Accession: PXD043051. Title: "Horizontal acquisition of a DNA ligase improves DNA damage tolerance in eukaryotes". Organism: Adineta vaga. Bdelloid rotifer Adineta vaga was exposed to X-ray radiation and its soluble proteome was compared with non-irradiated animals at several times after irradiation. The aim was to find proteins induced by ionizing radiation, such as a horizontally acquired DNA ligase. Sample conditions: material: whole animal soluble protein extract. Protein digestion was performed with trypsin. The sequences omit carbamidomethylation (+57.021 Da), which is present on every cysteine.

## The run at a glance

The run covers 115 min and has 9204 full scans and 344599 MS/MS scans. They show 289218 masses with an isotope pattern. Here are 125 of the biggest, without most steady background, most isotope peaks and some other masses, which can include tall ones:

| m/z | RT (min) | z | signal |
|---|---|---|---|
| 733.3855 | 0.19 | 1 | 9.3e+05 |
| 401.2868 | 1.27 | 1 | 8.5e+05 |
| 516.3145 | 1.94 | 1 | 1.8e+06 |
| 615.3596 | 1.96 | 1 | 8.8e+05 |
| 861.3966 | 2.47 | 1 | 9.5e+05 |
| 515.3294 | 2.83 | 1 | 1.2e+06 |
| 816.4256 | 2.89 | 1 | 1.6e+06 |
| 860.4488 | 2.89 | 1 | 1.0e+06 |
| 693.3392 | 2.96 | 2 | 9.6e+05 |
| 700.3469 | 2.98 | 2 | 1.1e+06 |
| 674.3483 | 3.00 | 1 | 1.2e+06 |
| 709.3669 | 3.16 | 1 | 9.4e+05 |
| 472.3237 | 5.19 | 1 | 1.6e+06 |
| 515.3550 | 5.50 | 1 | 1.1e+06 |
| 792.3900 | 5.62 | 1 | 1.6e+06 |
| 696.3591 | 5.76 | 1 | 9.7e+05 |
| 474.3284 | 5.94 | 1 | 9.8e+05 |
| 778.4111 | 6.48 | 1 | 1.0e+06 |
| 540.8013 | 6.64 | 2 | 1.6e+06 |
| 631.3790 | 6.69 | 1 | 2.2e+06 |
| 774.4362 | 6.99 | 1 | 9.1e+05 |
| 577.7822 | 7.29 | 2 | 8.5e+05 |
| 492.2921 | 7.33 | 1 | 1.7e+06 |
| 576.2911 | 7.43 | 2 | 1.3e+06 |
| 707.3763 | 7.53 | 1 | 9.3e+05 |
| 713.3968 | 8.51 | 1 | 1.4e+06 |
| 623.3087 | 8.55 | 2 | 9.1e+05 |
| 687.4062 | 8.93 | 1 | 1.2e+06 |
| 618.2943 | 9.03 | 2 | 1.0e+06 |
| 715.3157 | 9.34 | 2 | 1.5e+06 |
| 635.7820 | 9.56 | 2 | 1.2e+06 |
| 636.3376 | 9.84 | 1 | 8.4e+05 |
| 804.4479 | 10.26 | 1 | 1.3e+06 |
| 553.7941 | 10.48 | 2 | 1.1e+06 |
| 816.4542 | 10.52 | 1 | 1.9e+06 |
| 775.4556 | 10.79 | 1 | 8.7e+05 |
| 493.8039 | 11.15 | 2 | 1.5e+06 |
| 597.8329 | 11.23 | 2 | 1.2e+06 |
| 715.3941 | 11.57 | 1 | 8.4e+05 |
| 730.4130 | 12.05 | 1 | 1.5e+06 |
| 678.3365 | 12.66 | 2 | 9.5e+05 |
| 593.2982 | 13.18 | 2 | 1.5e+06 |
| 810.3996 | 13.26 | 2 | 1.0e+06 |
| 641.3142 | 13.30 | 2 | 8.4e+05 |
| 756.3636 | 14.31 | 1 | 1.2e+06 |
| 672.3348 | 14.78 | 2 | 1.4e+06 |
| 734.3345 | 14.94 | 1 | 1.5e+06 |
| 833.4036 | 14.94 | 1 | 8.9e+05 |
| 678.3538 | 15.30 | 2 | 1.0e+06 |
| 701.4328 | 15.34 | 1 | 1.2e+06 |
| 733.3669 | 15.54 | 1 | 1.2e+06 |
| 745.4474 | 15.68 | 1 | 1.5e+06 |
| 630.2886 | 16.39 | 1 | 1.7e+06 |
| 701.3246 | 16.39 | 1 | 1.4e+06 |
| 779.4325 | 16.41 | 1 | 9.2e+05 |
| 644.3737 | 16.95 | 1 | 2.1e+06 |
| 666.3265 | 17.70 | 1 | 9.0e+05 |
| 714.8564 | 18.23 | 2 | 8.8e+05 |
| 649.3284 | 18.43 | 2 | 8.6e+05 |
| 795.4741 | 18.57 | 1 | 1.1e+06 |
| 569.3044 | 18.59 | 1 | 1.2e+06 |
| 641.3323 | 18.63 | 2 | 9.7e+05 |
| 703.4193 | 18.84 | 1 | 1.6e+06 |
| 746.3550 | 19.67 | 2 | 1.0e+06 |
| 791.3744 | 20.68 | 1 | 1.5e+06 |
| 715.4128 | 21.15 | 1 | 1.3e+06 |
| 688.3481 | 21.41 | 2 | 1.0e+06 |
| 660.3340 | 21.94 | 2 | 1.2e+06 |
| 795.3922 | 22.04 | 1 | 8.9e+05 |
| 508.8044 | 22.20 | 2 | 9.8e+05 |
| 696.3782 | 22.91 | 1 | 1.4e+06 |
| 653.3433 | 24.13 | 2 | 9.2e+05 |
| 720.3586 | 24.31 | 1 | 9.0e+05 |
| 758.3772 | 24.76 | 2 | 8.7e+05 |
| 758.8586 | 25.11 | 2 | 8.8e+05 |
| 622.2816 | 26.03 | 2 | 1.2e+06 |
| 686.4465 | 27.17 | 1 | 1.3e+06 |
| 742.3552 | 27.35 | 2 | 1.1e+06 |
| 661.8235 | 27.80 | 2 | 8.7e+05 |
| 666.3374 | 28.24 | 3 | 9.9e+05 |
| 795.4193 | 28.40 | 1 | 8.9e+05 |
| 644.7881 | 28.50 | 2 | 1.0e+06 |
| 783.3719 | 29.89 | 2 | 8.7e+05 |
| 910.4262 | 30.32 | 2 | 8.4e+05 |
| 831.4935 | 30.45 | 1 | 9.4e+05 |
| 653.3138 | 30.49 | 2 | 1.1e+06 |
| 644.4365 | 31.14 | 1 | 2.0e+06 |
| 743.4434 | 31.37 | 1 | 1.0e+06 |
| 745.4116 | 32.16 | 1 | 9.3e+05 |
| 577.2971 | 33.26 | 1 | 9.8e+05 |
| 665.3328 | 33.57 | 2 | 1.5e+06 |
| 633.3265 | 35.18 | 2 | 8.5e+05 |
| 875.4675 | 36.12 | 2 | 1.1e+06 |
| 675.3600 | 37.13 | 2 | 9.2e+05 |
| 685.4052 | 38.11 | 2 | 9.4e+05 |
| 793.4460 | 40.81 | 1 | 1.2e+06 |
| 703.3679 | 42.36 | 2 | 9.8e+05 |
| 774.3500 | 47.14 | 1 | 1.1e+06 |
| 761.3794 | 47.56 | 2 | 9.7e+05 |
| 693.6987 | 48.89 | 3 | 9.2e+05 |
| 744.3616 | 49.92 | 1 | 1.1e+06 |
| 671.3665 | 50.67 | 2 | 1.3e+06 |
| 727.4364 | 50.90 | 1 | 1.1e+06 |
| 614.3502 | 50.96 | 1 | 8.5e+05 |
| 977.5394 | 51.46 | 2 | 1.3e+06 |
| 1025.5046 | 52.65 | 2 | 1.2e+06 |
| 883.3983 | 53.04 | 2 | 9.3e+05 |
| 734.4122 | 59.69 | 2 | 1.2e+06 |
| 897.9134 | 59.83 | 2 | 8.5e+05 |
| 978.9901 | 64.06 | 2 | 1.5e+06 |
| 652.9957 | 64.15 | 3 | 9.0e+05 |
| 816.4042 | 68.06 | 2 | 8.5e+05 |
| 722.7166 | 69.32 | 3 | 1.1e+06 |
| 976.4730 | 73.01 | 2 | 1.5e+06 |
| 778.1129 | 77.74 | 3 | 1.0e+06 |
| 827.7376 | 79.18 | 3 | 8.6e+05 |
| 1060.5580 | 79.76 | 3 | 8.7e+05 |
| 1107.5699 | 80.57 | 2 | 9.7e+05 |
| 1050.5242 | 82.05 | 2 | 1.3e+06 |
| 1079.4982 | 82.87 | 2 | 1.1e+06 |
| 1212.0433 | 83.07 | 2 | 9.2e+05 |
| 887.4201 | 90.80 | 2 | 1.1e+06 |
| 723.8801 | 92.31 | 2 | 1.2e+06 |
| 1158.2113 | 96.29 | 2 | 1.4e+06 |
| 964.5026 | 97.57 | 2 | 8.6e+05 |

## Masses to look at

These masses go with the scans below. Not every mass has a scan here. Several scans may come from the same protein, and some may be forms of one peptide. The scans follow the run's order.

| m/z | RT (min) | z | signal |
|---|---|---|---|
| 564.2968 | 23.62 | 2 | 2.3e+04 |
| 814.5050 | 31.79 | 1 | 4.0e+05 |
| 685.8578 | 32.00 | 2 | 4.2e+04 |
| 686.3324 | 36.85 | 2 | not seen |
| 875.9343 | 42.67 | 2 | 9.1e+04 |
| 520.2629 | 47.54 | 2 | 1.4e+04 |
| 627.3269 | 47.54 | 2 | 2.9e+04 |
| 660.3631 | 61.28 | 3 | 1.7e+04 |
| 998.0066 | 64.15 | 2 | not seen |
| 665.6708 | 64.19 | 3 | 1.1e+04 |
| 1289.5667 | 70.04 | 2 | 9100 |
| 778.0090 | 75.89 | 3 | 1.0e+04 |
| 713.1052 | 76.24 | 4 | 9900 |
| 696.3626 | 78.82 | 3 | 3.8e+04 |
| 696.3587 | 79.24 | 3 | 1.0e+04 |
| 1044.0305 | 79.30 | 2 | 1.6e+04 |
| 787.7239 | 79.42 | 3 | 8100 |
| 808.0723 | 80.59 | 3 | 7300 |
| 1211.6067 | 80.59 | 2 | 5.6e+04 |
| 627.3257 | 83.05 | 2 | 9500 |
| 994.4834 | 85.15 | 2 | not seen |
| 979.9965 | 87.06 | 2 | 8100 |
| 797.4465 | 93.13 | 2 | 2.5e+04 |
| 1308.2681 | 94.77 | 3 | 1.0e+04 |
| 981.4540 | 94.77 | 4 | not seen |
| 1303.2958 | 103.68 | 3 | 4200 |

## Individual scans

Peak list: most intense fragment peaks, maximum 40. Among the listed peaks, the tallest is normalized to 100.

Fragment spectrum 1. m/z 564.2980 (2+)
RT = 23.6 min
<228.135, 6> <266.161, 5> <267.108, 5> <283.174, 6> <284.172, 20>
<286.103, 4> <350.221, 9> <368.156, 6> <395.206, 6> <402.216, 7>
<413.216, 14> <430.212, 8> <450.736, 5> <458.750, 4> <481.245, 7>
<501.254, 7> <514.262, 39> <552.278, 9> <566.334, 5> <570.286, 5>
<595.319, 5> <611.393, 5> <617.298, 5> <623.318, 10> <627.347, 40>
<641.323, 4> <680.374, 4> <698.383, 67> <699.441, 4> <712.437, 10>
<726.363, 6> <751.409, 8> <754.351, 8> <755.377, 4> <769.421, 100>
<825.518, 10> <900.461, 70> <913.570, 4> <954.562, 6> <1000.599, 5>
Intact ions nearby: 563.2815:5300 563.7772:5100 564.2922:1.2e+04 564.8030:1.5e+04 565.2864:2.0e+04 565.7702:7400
Leading candidate: AGVMAAITEHK
How sure: 99%
From: a variant or close relative of Uncharacterized protein (OKA104_LOCUS6908, A0A818NH42, Adineta steineri)
Identified fragments:
228.135,b3
266.161,y2-H2O
267.108,int EH
284.172,y2
368.156,int TEH
395.206,y3-H2O
402.216,a5
413.216,y3
430.212,b5
450.736,y8²⁺
501.254,b6
514.262,y4
627.347,y5
680.374,y6-H2O
698.383,y6
751.409,y7-H2O
769.421,y7
900.461,y8

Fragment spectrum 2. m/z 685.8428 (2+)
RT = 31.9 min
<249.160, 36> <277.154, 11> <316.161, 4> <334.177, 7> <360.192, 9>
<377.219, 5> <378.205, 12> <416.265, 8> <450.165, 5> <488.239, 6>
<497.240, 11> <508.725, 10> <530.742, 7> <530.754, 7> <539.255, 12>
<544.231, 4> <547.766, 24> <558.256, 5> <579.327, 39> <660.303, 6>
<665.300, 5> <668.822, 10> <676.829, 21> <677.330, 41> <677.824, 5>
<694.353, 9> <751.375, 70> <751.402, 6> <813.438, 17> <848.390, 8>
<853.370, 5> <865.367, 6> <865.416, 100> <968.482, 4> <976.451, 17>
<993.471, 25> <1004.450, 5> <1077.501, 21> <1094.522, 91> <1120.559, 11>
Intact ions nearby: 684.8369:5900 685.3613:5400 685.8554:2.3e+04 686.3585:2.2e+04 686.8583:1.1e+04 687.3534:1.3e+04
Leading candidate: YITQNGDYQIR
How sure: 99%
From: MHD domain-containing protein (IZO911_LOCUS15823, A0A814PWP9, Adineta steineri)
Identified fragments:
249.160,a2
277.154,b2
360.192,b3-H2O
378.205,b3
416.265,y3
450.165,int NGDY
488.239,y8-H2O²⁺
497.240,y8²⁺
539.255,y9-NH3²⁺
547.766,y9²⁺
579.327,y4
660.303,b6-NH3
676.829,precursor-H2O²⁺
677.330,b6
694.353,y5
751.375,y6
848.390,y7-NH3
865.416,y7
976.451,y8-NH3
993.471,y8
1077.501,y9-NH3
1094.522,y9

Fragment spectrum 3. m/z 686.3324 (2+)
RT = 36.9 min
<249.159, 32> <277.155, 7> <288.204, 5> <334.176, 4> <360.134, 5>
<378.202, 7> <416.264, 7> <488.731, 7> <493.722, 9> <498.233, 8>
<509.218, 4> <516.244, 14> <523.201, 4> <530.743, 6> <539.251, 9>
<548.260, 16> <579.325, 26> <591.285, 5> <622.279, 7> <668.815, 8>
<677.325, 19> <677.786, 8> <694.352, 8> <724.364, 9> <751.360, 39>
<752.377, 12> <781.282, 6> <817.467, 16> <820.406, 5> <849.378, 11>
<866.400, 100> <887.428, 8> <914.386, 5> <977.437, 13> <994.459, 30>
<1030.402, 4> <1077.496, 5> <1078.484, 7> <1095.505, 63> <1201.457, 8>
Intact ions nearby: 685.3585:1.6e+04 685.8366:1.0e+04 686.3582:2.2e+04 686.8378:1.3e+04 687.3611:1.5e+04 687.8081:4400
Against scan 2, this peptide measures about 0.98 Da heavier. Shared peaks include scan 2's b2, b3, y3, y4 and y5. Shifted by that mass, divided by the ion's charge: that scan's y7 to 866.400, y8 to 994.459, y9 to 1095.505, y9²⁺ to 548.260.
Leading candidate: YITQN(deam)GDYQIR
How sure: 99%
From: MHD domain-containing protein (IZO911_LOCUS15823, A0A814PWP9, Adineta steineri)
Identified fragments:
249.159,a2
277.155,b2
288.204,y2
378.202,b3
416.264,y3
488.731,y8-H2O²⁺
539.251,y9-H2O²⁺
548.260,y9²⁺
579.325,y4
677.325,precursor-H2O²⁺
694.352,y5
849.378,y7-NH3
866.400,y7
977.437,y8-NH3
994.459,y8
1077.496,y9-H2O
1078.484,y9-NH3
1095.505,y9

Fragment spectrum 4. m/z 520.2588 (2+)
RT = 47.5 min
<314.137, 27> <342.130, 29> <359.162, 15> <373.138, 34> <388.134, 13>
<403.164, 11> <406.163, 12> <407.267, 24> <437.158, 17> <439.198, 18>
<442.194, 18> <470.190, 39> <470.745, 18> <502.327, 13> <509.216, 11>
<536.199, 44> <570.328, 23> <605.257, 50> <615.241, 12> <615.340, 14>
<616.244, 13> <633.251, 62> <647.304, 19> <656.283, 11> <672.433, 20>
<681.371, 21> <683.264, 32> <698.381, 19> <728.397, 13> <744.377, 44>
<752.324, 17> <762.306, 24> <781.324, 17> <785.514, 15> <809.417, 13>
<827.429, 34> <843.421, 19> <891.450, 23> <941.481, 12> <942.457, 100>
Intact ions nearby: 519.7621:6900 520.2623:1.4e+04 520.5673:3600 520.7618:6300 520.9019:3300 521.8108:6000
Leading candidate: PDEQYFIK
How sure: 99%
From: Uncharacterized protein (OKA104_LOCUS6908, A0A818NH42, Adineta steineri)
Identified fragments:
314.137,a3
342.130,b3
373.138,int DEQ
407.267,y3
439.198,int QYF
442.194,a4
470.190,b4
536.199,int DEQY
570.328,y4
605.257,a5
615.241,b5-H2O
633.251,b5
698.381,y5
762.306,b6-H2O
809.417,y6-H2O
827.429,y6
942.457,y7

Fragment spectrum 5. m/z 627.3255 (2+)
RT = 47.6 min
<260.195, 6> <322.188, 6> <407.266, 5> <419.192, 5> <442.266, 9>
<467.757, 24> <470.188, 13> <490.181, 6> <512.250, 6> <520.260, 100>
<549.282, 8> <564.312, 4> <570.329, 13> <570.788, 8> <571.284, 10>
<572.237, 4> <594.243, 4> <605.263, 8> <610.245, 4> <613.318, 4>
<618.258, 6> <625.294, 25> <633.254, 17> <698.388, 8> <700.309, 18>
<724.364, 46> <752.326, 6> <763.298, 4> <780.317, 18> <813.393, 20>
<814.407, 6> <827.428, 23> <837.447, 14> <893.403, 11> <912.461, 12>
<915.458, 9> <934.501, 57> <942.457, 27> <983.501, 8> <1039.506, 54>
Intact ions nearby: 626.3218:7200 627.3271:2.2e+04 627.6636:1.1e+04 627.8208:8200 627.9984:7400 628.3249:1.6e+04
Compared with scan 4, the neutral mass is about 214.13 Da heavier. The peaks in common include that scan's y3, y4, y5, y6 and y7.
Leading candidate: LTPDEQYFIK
How sure: 99%
From: Uncharacterized protein (OKA104_LOCUS6908, A0A818NH42, Adineta steineri)
Identified fragments:
260.195,y2
407.266,y3
470.188,int PDEQ
520.260,y8²⁺
570.329,y4
570.788,y9²⁺
633.254,int PDEQY
698.388,y5
780.317,int PDEQYF
827.428,y6
942.457,y7
1039.506,y8
Likely interfering peptide: TGYPIVSSEFR (2+, m/z 628.32): y2 322.188, b4 419.192, y5 625.294, y6 724.364, y7 837.447, y8 934.501

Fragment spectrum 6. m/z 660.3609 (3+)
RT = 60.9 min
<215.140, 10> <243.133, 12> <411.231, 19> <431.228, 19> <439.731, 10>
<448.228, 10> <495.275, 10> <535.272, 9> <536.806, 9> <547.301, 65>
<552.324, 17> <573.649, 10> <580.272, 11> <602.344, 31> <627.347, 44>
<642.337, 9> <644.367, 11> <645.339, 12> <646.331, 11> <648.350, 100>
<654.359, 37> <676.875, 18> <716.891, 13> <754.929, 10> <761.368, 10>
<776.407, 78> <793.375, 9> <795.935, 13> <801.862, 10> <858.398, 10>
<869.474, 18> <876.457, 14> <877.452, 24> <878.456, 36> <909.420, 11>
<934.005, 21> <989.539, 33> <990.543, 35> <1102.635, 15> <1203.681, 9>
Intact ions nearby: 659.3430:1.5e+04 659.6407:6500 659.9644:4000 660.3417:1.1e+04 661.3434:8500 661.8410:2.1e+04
Leading candidate: LEEVRPPPALTQTVSWR
How sure: 99%
From: MHD domain-containing protein (IZO911_LOCUS15823, A0A814PWP9, Adineta steineri)
Identified fragments:
215.140,a2
243.133,b2
411.231,b7²⁺
448.228,y3
495.275,b9²⁺
547.301,y4
602.344,b11²⁺
627.347,b5
648.350,y5
654.359,precursor-H2O³⁺
676.875,y12²⁺
716.891,b13²⁺
754.929,y13²⁺
776.407,y6
795.935,y14-NH3²⁺
877.452,y7
989.539,b9
990.543,y8
1102.635,b10
1203.681,b11

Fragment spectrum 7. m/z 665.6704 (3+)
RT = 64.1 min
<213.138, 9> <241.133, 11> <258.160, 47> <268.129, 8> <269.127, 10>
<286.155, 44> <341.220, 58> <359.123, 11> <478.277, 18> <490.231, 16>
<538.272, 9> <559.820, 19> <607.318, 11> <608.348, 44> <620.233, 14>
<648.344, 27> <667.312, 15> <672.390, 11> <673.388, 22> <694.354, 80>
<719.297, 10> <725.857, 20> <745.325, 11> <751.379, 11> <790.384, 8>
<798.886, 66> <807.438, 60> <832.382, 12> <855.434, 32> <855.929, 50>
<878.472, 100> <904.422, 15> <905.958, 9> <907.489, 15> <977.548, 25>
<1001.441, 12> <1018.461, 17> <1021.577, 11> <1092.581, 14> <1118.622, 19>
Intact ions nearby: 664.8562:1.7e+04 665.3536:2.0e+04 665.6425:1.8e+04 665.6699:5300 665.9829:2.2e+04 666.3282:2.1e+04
Leading candidate: WVIFNDENVALSEHPPK
How sure: 99%
From: Ubiquitin carboxyl-terminal hydrolase (EDS130_LOCUS22421, A0A814SF83, Adineta ricciae)
Identified fragments:
258.160,a2
286.155,b2
341.220,y3
359.123,int NDE
478.277,y4
490.231,int IFND
607.318,y5
694.354,y6
790.384,y14-NH3²⁺
798.886,y14²⁺
807.438,y7
855.434,y15²⁺
855.929,y15²⁺ isotope
878.472,y8
904.422,b7
977.548,y9
1001.441,b8-NH3
1018.461,b8

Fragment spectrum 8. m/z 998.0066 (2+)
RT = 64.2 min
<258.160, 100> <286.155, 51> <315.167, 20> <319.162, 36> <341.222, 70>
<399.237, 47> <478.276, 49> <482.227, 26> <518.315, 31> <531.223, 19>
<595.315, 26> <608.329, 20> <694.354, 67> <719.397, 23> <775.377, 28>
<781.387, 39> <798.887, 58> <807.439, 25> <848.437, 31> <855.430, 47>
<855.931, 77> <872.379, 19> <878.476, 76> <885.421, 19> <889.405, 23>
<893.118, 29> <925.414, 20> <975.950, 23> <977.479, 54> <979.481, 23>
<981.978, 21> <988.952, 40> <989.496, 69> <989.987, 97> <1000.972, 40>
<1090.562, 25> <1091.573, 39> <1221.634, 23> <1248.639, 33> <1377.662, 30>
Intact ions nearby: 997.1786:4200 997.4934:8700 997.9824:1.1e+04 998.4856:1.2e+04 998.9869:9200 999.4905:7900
Same neutral mass as scan 7, at another charge and at about the same time. The peaks in common include scan 7's b2, y3, y4, y6, y7, y8, y14²⁺ and y15²⁺.
Leading candidate: WVIFNDENVALSEHPPK
How sure: 99%
From: Ubiquitin carboxyl-terminal hydrolase (EDS130_LOCUS22421, A0A814SF83, Adineta ricciae)
Identified fragments:
258.160,a2
286.155,b2
341.222,y3
399.237,b3
478.276,y4
694.354,y6
775.377,b6
798.887,y14²⁺
807.439,y7
855.430,y15²⁺
855.931,y15²⁺ isotope
878.476,y8
989.496,precursor-NH3²⁺
1091.573,y10

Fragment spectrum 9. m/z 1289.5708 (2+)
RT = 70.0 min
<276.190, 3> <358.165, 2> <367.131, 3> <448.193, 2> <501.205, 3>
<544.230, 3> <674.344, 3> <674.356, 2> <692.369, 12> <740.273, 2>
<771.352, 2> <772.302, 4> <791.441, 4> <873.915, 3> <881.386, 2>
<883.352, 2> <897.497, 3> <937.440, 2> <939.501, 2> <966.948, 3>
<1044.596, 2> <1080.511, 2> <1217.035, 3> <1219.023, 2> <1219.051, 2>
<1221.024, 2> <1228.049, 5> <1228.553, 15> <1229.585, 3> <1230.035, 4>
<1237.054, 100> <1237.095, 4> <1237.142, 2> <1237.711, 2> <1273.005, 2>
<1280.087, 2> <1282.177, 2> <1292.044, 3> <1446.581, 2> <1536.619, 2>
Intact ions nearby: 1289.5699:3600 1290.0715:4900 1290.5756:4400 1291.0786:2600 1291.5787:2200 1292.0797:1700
Leading candidate: none found

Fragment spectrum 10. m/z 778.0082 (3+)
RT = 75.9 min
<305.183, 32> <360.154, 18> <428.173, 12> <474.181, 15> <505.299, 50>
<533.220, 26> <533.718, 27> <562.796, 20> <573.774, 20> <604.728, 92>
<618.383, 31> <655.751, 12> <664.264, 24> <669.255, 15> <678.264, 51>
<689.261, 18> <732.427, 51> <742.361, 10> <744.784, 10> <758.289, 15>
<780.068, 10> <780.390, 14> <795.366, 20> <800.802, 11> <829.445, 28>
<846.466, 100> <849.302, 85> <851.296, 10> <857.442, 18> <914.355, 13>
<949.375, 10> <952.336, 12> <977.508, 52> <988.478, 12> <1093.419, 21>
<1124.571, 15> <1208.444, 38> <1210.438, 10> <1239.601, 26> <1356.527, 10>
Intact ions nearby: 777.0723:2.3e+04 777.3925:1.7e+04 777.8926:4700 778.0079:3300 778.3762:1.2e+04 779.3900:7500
Leading candidate: IYHCDCPFDFMNNISITGK
How sure: 99%
From: Uncharacterized protein (OKA104_LOCUS6908, A0A818NH42, Adineta steineri)
Identified fragments:
305.183,y3
360.154,int PFD
505.299,y5
562.796,y10²⁺
604.728,b9²⁺
618.383,y6
669.255,b10-H2O²⁺
678.264,b10²⁺
689.261,b5
732.427,y7
742.361,y13²⁺
800.802,b12²⁺
829.445,y8-NH3
846.466,y8
849.302,b6
914.355,b14²⁺
949.375,b15-NH3²⁺
977.508,y9
1093.419,b8
1124.571,y10
1208.444,b9
1239.601,y11

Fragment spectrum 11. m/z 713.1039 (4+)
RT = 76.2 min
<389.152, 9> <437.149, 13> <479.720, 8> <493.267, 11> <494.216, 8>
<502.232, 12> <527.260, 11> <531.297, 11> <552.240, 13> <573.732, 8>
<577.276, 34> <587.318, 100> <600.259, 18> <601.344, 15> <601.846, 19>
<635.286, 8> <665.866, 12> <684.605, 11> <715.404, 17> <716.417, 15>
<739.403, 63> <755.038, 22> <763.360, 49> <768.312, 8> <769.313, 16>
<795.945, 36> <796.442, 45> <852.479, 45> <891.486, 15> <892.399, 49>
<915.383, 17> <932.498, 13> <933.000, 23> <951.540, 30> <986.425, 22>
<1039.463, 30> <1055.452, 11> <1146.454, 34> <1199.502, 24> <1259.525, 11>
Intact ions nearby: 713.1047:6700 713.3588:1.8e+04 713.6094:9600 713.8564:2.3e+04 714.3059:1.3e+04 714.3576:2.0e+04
Leading candidate: DEGLHTDFACLLFEHIVHKPSVER
How sure: 99%
From: Uncharacterized protein (OKA104_LOCUS6908, A0A818NH42, Adineta steineri)
Identified fragments:
493.267,y12³⁺
527.260,int LFEH
552.240,b5
573.732,b10²⁺
587.318,y5
601.344,y10²⁺
601.846,y10²⁺ isotope
635.286,b6-H2O
665.866,y11²⁺
715.404,y6
739.403,y12²⁺
755.038,b19³⁺
768.312,b7
795.945,y13²⁺
796.442,y13²⁺ isotope
852.479,y7
915.383,b8
932.498,y15²⁺
933.000,y15²⁺ isotope
951.540,y8
986.425,b9
1146.454,b10
1259.525,b11

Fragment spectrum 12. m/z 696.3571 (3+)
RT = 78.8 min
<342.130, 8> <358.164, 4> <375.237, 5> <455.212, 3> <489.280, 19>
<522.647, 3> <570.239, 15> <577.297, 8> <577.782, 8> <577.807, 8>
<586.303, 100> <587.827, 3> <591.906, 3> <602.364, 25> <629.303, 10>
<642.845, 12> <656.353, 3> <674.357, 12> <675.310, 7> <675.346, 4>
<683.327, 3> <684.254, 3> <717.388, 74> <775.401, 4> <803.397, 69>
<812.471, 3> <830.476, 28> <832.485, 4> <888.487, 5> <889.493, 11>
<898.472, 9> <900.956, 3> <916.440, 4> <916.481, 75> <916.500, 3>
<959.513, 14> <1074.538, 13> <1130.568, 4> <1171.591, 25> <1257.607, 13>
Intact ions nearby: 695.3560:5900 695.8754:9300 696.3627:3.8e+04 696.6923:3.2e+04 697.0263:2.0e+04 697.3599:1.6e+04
Leading candidate: KIDVSMEIPDEIDLNSLR
How sure: 50%
Close rivals: KLDVSMEIPDEIDLNSLR [50%]
The sequence fits with Ile and with Leu.
From: Ubiquitin carboxyl-terminal hydrolase (EDS130_LOCUS22421, A0A814SF83, Adineta ricciae)
Identified fragments (best match):
342.130,int PDE
358.164,int DEI
375.237,y3
455.212,int EIPD
489.280,y4
570.239,int PDEID
577.297,y10-H2O²⁺
577.782,y10-NH3²⁺
586.303,y10²⁺
602.364,y5
629.303,b11²⁺
642.845,y11²⁺
656.353,b6-H2O
674.357,b6
683.327,int PDEIDL
717.388,y6
775.401,a7
803.397,b7
812.471,y7-H2O
830.476,y7
888.487,a8
898.472,b8-H2O
916.481,b8
959.513,y8
1074.538,y9
1171.591,y10
1257.607,b11

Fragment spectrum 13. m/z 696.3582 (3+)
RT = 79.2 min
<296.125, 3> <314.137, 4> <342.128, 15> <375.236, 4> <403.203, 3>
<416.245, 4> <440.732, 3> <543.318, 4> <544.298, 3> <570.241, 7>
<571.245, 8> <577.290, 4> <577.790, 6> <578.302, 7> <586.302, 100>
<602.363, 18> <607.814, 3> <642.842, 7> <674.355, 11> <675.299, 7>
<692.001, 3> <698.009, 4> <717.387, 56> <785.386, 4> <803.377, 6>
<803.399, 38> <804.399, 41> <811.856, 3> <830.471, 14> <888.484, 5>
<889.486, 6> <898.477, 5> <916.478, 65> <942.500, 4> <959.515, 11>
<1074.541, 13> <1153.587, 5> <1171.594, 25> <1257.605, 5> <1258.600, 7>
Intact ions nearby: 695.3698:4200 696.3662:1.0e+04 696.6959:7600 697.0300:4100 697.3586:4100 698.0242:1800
Leading candidate: KIDVSMEIPDEIDLNSLR
How sure: 50%
Close rivals: KLDVSMEIPDEIDLNSLR [50%]
The sequence fits with Ile and with Leu.
From: Ubiquitin carboxyl-terminal hydrolase (EDS130_LOCUS22421, A0A814SF83, Adineta ricciae)
Identified fragments (best match):
342.128,int PDE
375.236,y3
543.318,b5
570.241,int PDEID
577.290,y10-H2O²⁺
577.790,y10-NH3²⁺
586.302,y10²⁺
602.363,y5
642.842,y11²⁺
674.355,b6
717.387,y6
785.386,b7-H2O
803.399,b7
830.471,y7
888.484,a8
898.477,b8-H2O
916.478,b8
942.500,y8-NH3
959.515,y8
1074.541,y9
1153.587,y10-H2O
1171.594,y10
1257.605,b11
1258.600,b11 isotope

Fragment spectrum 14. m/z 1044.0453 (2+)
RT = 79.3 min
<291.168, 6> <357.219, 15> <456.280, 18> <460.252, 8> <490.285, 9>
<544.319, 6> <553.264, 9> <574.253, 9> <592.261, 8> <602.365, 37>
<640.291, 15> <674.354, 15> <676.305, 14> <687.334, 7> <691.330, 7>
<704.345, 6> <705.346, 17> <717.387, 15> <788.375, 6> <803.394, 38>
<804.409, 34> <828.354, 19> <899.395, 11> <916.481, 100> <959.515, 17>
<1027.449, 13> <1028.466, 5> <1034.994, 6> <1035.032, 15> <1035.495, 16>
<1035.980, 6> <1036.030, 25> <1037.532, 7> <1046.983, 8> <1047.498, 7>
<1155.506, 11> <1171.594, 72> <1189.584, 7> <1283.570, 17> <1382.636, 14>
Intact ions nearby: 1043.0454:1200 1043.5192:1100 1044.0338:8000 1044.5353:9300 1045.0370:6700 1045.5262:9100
Leading candidate: KIDVSMEIPDEIDLNSLR
How sure: 45%
Close rivals: KLDVSMEIPDEIDLNSLR [45%]
The sequence fits with Ile and with Leu.
From: Ubiquitin carboxyl-terminal hydrolase (EDS130_LOCUS22421, A0A814SF83, Adineta ricciae)
Identified fragments (best match):
456.280,b4
602.365,y5
674.354,b6
717.387,y6
803.394,b7
916.481,b8
959.515,y8
1035.032,precursor-H2O²⁺
1171.594,y10

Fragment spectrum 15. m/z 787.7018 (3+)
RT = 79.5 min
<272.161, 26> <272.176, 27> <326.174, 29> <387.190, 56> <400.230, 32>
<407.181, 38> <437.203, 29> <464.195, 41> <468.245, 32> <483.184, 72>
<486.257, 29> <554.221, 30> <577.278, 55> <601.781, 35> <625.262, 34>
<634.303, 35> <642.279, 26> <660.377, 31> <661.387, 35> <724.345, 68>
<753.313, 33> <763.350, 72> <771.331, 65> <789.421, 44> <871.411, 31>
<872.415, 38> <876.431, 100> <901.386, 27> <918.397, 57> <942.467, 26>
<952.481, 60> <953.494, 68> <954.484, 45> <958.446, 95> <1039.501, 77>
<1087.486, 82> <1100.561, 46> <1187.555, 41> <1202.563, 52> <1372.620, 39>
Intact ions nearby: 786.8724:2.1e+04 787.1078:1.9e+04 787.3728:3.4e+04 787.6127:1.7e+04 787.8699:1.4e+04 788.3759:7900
Leading candidate: QQQDAAEFLQYYIEQVHNH
How sure: 99%
From: Ubiquitin carboxyl-terminal hydrolase (EDS130_LOCUS22421, A0A814SF83, Adineta ricciae)
Identified fragments:
407.181,y3
483.184,b4-NH3
554.221,b5-NH3
601.781,y9²⁺
625.262,b6-NH3
634.303,y5
642.279,b6
753.313,b7-H2O
763.350,y6
771.331,b7
876.431,y7
901.386,b8-NH3
918.397,b8
1039.501,y8
1202.563,y9

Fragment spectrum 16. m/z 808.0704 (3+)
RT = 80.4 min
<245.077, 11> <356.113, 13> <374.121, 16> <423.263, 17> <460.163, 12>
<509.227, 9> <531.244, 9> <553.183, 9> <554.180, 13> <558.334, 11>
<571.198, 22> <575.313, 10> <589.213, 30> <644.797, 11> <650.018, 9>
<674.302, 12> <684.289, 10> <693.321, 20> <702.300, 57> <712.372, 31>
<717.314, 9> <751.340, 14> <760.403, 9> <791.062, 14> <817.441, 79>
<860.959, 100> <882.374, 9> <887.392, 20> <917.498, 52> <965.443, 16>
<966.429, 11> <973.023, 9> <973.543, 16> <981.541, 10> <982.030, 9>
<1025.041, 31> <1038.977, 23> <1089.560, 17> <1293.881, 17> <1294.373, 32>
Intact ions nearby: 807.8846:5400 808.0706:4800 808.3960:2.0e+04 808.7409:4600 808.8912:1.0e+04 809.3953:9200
Leading candidate: EDESQLSPIFQHGDVAFVYIK
How sure: 90%
From: MHD domain-containing protein (IZO911_LOCUS15823, A0A814PWP9, Adineta steineri)
Identified fragments:
245.077,b2
356.113,b3-H2O
374.121,b3
423.263,y3
571.198,b5-H2O
589.213,b5
674.302,a6
684.289,b6-H2O
702.300,b6
712.372,y12²⁺
760.403,y13-NH3²⁺
817.441,y14²⁺
860.959,y15²⁺
917.498,y16²⁺
973.023,y17-NH3²⁺
981.541,y17²⁺
1025.041,y18²⁺
1089.560,y19²⁺

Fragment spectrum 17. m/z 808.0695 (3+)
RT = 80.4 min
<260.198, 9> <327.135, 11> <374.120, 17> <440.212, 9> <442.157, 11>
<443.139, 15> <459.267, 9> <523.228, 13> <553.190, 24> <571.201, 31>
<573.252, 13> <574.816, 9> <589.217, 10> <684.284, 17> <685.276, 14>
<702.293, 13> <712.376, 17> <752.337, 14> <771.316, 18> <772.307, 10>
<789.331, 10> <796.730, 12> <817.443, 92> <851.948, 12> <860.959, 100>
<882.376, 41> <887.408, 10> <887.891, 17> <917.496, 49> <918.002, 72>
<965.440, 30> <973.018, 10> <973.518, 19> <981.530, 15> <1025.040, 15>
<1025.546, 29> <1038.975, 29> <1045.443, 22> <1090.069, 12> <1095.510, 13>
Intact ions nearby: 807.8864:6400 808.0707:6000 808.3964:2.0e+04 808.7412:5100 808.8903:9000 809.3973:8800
The same precursor as scan 16 and at about the same time. Shared peaks include that scan's b5, b6, y12²⁺, y14²⁺, y15²⁺, y16²⁺, y17²⁺ and y18²⁺.
Leading candidate: EDESQLSPIFQHGDVAFVYIK
How sure: 90%
From: MHD domain-containing protein (IZO911_LOCUS15823, A0A814PWP9, Adineta steineri)
Identified fragments:
260.198,y2
374.120,b3
443.139,b4-H2O
571.201,b5-H2O
574.816,y10²⁺
589.217,b5
684.284,b6-H2O
685.276,b6-NH3
702.293,b6
712.376,y12²⁺
771.316,b7-H2O
772.307,b7-NH3
789.331,b7
817.443,y14²⁺
851.948,y15-H2O²⁺
860.959,y15²⁺
917.496,y16²⁺
918.002,y16²⁺ isotope
973.018,y17-NH3²⁺
973.518,y17-NH3²⁺ isotope
981.530,y17²⁺
1025.040,y18²⁺
1025.546,y18²⁺ isotope

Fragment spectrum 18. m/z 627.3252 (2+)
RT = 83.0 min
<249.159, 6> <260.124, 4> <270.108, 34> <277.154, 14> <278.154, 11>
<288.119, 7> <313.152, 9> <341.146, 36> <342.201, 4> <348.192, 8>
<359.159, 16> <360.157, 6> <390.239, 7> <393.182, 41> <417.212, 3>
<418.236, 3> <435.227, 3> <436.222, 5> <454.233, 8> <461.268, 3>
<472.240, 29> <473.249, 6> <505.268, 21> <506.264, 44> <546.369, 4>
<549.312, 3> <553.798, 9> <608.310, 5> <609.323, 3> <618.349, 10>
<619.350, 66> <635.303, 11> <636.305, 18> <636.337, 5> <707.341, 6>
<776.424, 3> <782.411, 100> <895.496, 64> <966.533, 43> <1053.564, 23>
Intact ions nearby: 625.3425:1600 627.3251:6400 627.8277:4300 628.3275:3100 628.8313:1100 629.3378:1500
Leading candidate: (ac)-SASAIYILDMK
How sure: 99%
From: MHD domain-containing protein (IZO911_LOCUS15823, A0A814PWP9, Adineta steineri)
Identified fragments:
249.159,int IY-CO
260.124,a3
270.108,b3-H2O
277.154,int IY
278.154,y2
288.119,b3
341.146,b4-H2O
342.201,int ILD
348.192,int AIY
359.159,b4
360.157,int LDM
390.239,int IYI
393.182,y3
435.227,int SAIY
454.233,b5-H2O
472.240,b5
505.268,int YILD
506.264,y4
553.798,y10-H2O²⁺
619.350,y5
635.303,b6
782.411,y6
895.496,y7
966.533,y8
1053.564,y9

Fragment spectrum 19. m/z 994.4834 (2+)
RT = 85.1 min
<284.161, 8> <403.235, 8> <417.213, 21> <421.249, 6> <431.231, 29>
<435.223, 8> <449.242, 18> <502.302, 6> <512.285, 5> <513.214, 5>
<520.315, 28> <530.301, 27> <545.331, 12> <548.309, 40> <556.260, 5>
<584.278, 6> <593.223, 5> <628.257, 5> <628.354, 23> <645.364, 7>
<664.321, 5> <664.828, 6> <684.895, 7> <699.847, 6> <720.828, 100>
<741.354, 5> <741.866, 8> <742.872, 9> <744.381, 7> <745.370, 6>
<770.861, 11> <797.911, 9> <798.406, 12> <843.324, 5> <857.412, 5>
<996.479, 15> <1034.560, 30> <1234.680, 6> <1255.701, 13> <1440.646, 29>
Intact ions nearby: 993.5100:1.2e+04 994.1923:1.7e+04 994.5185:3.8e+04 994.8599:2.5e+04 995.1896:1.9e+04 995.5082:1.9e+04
Leading candidate: TISFVPPDGEFELMSYR
How sure: 90%
From: MHD domain-containing protein (IZO911_LOCUS15823, A0A814PWP9, Adineta steineri)
Identified fragments:
284.161,b3-H2O
421.249,a4
431.231,b4-H2O
449.242,b4
520.315,a5
530.301,b5-H2O
548.309,b5
556.260,y4
645.364,b6
720.828,y12²⁺
1440.646,y12

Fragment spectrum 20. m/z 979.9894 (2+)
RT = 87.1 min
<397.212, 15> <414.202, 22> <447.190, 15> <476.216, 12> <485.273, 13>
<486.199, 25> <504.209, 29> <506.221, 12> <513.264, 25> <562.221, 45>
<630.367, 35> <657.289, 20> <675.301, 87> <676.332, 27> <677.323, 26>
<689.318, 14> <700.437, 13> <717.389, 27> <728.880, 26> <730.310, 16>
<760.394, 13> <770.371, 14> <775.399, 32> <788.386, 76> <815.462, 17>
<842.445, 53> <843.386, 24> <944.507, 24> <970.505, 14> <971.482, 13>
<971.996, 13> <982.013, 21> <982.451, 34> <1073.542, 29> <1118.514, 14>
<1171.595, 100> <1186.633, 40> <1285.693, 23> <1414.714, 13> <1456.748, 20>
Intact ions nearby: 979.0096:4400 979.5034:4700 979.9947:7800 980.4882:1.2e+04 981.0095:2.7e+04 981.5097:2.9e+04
Leading candidate: IDVSMEIPDEIDLNSLR
How sure: 30%
Close rivals: LDVSMEIPDEIDLNSLR [30%]
The sequence fits with Ile and with Leu.
From: Ubiquitin carboxyl-terminal hydrolase (EDS130_LOCUS22421, A0A814SF83, Adineta ricciae), if the peptide is right
Identified fragments (best match):
397.212,b4-H2O
447.190,int VSME
657.289,b6-H2O
675.301,b6
717.389,y6
760.394,a7
770.371,b7-H2O
788.386,b7
971.482,precursor-NH3²⁺
982.451,b9-H2O
1171.595,y10

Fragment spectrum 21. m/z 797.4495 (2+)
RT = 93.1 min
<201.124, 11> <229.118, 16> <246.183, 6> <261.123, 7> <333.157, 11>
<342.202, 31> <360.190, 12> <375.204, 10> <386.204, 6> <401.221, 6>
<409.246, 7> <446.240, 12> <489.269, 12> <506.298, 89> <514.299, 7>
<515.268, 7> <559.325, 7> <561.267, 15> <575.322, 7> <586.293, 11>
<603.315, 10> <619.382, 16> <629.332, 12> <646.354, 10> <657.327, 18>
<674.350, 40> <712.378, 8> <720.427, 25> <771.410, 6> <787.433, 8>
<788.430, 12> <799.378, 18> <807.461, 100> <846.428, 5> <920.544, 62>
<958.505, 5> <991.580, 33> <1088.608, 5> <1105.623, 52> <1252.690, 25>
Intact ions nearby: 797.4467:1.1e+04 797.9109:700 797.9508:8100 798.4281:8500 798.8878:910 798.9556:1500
Leading candidate: DILFNAISTLPYVK
How sure: 99%
From: a variant or close relative of Uncharacterized protein (OKA104_LOCUS6908, A0A818NH42, Adineta steineri)
Identified fragments:
201.124,a2
229.118,b2
246.183,y2
261.123,int PY
333.157,int FNA
342.202,b3
360.190,int PYV
375.204,int LFN
386.204,int NAIS
409.246,y3
446.240,int LFNA
489.269,b4
506.298,y4
575.322,a5
586.293,b5-NH3
603.315,b5
619.382,y5
646.354,a6
657.327,b6-NH3
674.350,b6
720.427,y6
787.433,b7
807.461,y7
920.544,y8
991.580,y9
1088.608,b10
1105.623,y10
1252.690,y11

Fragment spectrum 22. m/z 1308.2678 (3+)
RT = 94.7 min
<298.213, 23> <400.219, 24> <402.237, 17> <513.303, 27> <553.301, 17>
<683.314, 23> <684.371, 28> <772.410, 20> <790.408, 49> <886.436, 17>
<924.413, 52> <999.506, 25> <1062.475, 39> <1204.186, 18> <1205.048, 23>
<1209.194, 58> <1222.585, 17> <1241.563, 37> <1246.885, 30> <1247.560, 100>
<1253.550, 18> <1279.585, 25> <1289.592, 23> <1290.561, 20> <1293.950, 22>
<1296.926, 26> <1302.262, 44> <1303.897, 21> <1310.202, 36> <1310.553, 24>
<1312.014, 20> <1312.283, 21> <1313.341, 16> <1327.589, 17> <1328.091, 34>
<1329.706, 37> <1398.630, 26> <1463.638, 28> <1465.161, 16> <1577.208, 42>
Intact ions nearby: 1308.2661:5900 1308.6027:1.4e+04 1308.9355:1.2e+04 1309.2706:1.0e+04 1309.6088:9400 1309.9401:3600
Leading candidate: ALINTGNNDVEAAMNWVFEHQSDPDFDTPYQAPSK picked at isotope +1
How sure: 45%
From: Ubiquitin carboxyl-terminal hydrolase (EDS130_LOCUS22421, A0A814SF83, Adineta ricciae), if the peptide is right
Identified fragments:
298.213,b3
402.237,y4
513.303,b5
553.301,b6-NH3
683.314,y12²⁺
684.371,b7
772.410,y7-H2O
790.408,y7
1302.262,precursor-NH3³⁺
1327.589,b24²⁺
1328.091,b24²⁺ isotope
1463.638,y13-NH3

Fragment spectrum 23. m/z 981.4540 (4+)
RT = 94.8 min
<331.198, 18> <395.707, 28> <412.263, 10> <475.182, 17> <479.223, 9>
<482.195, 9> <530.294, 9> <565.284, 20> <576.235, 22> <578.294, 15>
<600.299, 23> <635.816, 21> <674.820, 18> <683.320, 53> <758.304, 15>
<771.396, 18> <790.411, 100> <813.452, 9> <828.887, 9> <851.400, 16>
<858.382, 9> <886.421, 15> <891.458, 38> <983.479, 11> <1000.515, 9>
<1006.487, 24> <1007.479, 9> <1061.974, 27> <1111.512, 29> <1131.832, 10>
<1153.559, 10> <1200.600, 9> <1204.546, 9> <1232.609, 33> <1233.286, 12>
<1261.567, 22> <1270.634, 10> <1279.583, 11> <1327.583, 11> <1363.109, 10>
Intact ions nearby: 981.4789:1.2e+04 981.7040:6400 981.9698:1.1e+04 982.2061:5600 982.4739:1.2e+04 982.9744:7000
Leading candidate: ALINTGNNDVEAAMNWVFEHQSDPDFDTPYQAPSK picked at isotope +1
How sure: 55%
Close rivals: ALINTGNN(deam)DVEAAMNWVFEHQSDPDFDTPYQAPSK [10%]; ALINTGN(deam)NDVEAAMNWVFEHQSDPDFDTPYQAPSK [10%]; ALINTGNNDVEAAMN(deam)WVFEHQSDPDFDTPYQAPSK [5%]
Deamidation and a 13C precursor both add about 1 Da.
From: Ubiquitin carboxyl-terminal hydrolase (EDS130_LOCUS22421, A0A814SF83, Adineta ricciae)
Identified fragments (best match):
331.198,y3
395.707,y7²⁺
475.182,int DPDF
530.294,y5
683.320,y12²⁺
790.411,y7
891.458,y8
1006.487,y9
1153.559,y10

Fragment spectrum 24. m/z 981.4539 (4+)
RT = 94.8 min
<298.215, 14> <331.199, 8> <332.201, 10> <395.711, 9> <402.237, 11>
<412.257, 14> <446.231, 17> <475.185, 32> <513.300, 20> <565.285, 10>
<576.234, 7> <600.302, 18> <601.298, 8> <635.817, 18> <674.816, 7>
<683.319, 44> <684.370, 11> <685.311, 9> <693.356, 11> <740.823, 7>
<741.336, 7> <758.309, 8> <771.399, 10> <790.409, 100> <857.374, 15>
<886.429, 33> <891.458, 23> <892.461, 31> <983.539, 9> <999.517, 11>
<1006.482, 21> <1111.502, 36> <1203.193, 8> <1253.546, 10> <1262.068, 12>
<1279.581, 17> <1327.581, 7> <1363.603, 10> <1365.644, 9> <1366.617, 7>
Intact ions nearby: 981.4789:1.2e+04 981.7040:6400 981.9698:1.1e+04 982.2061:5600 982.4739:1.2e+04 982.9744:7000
Leading candidate: ALINTGNNDVEAAMNWVFEHQSDPDFDTPYQAPSK picked at isotope +1
How sure: 75%
Close rivals: ALINTGNNDVEAAMN(deam)WVFEHQSDPDFDTPYQAPSK [5%]; ALINTGNN(deam)DVEAAMNWVFEHQSDPDFDTPYQAPSK [5%]
Deamidation and a 13C precursor both add about 1 Da.
From: Ubiquitin carboxyl-terminal hydrolase (EDS130_LOCUS22421, A0A814SF83, Adineta ricciae)
Identified fragments (best match):
298.215,b3
331.199,y3
395.711,y7²⁺
402.237,y4
412.257,b4
446.231,y8²⁺
475.185,int DPDF
513.300,b5
576.234,int PDFDT
674.816,y12-NH3²⁺
683.319,y12²⁺
684.370,b7
693.356,y6
740.823,y13²⁺
790.409,y7
891.458,y8
892.461,y8 isotope
1006.482,y9
1327.581,b24²⁺
1365.644,y12

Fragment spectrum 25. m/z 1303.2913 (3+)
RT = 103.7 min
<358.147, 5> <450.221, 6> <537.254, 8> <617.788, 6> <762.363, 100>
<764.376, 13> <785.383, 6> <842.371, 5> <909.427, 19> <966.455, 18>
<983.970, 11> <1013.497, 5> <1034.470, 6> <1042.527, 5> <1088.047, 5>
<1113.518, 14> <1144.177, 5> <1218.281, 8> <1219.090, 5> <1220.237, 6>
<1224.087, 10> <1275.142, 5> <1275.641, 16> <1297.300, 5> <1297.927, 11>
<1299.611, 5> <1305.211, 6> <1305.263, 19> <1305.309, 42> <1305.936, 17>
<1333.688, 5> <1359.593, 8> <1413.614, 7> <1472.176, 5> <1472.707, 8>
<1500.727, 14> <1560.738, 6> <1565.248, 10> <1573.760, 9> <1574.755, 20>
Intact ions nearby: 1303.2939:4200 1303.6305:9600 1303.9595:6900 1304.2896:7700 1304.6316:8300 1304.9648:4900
Leading candidate: ELEEESIRDNFVIVYELLDELMDFGFPQSTDSK
How sure: 90%
From: MHD domain-containing protein (IZO911_LOCUS15823, A0A814PWP9, Adineta steineri)
Identified fragments:
450.221,y4
537.254,y5
762.363,y7
909.427,y8
966.455,y9
1088.047,b18-NH3²⁺
1113.518,y10
1224.087,y21²⁺
1275.142,b21²⁺
1297.300,precursor-H2O³⁺
1359.593,y12
1565.248,b26-NH3²⁺
1573.760,b26²⁺
1574.755,b13

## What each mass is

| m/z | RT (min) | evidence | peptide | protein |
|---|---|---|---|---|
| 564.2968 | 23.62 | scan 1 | AGVMAAITEHK | a variant or close relative of Uncharacterized protein (A0A818NH42) |
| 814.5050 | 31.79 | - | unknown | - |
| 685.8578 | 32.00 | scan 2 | YITQNGDYQIR | MHD domain-containing protein (A0A814PWP9) |
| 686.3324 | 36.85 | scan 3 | YITQN(deam)GDYQIR | MHD domain-containing protein (A0A814PWP9) |
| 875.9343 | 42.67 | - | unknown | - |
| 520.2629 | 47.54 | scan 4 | PDEQYFIK | Uncharacterized protein (A0A818NH42) |
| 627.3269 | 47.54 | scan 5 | LTPDEQYFIK | Uncharacterized protein (A0A818NH42) |
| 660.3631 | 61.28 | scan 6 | LEEVRPPPALTQTVSWR | MHD domain-containing protein (A0A814PWP9) |
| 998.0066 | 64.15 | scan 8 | WVIFNDENVALSEHPPK | Ubiquitin carboxyl-terminal hydrolase (A0A814SF83) |
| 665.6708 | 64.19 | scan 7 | WVIFNDENVALSEHPPK | Ubiquitin carboxyl-terminal hydrolase (A0A814SF83) |
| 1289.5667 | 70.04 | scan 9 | unknown | - |
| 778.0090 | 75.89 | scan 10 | IYHCDCPFDFMNNISITGK | Uncharacterized protein (A0A818NH42) |
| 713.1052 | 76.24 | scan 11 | DEGLHTDFACLLFEHIVHKPSVER | Uncharacterized protein (A0A818NH42) |
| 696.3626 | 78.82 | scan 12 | KIDVSMEIPDEIDLNSLR (I or L uncertain) | Ubiquitin carboxyl-terminal hydrolase (A0A814SF83) |
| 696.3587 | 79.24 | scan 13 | KIDVSMEIPDEIDLNSLR (I or L uncertain) | Ubiquitin carboxyl-terminal hydrolase (A0A814SF83) |
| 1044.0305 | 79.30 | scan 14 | KIDVSMEIPDEIDLNSLR (I or L uncertain) | Ubiquitin carboxyl-terminal hydrolase (A0A814SF83) |
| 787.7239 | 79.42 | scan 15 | QQQDAAEFLQYYIEQVHNH | Ubiquitin carboxyl-terminal hydrolase (A0A814SF83) |
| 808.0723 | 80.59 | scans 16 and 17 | EDESQLSPIFQHGDVAFVYIK | MHD domain-containing protein (A0A814PWP9) |
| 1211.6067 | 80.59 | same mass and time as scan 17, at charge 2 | EDESQLSPIFQHGDVAFVYIK | MHD domain-containing protein (A0A814PWP9) |
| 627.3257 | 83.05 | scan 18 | (ac)-SASAIYILDMK | MHD domain-containing protein (A0A814PWP9) |
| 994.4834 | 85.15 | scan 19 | TISFVPPDGEFELMSYR | MHD domain-containing protein (A0A814PWP9) |
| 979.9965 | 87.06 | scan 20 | IDVSMEIPDEIDLNSLR (only a guess) | Ubiquitin carboxyl-terminal hydrolase (A0A814SF83), if the peptide is right |
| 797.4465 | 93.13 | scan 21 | DILFNAISTLPYVK | a variant or close relative of Uncharacterized protein (A0A818NH42) |
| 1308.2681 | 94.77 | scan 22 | ALINTGNNDVEAAMNWVFEHQSDPDFDTPYQAPSK picked at isotope +1 (only a guess) | Ubiquitin carboxyl-terminal hydrolase (A0A814SF83), if the peptide is right |
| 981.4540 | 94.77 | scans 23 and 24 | ALINTGNNDVEAAMNWVFEHQSDPDFDTPYQAPSK picked at isotope +1 (uncertain) | Ubiquitin carboxyl-terminal hydrolase (A0A814SF83) |
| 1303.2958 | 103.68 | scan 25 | ELEEESIRDNFVIVYELLDELMDFGFPQSTDSK | MHD domain-containing protein (A0A814PWP9) |

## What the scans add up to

- Scans 1, 4, 5, 10, 11 and 21: 6 peptides of Uncharacterized protein (OKA104_LOCUS6908, A0A818NH42, Adineta steineri) or of its close relatives.
- Scans 2, 3, 6, 16, 17, 18, 19 and 25: 6 peptides of MHD domain-containing protein (IZO911_LOCUS15823, A0A814PWP9, Adineta steineri). These scans cover residues 2-12, 41-61, 97-129, 142-158, 250-266 and 409-419 of its 422 residues.
- Scans 7, 8, 12, 13, 14, 15, 23 and 24: 4 peptides of Ubiquitin carboxyl-terminal hydrolase (EDS130_LOCUS22421, A0A814SF83, Adineta ricciae). These scans cover residues 415-433, 577-594, 644-678 and 789-805 of its 818 residues. Scans 20 and 22 may belong here too.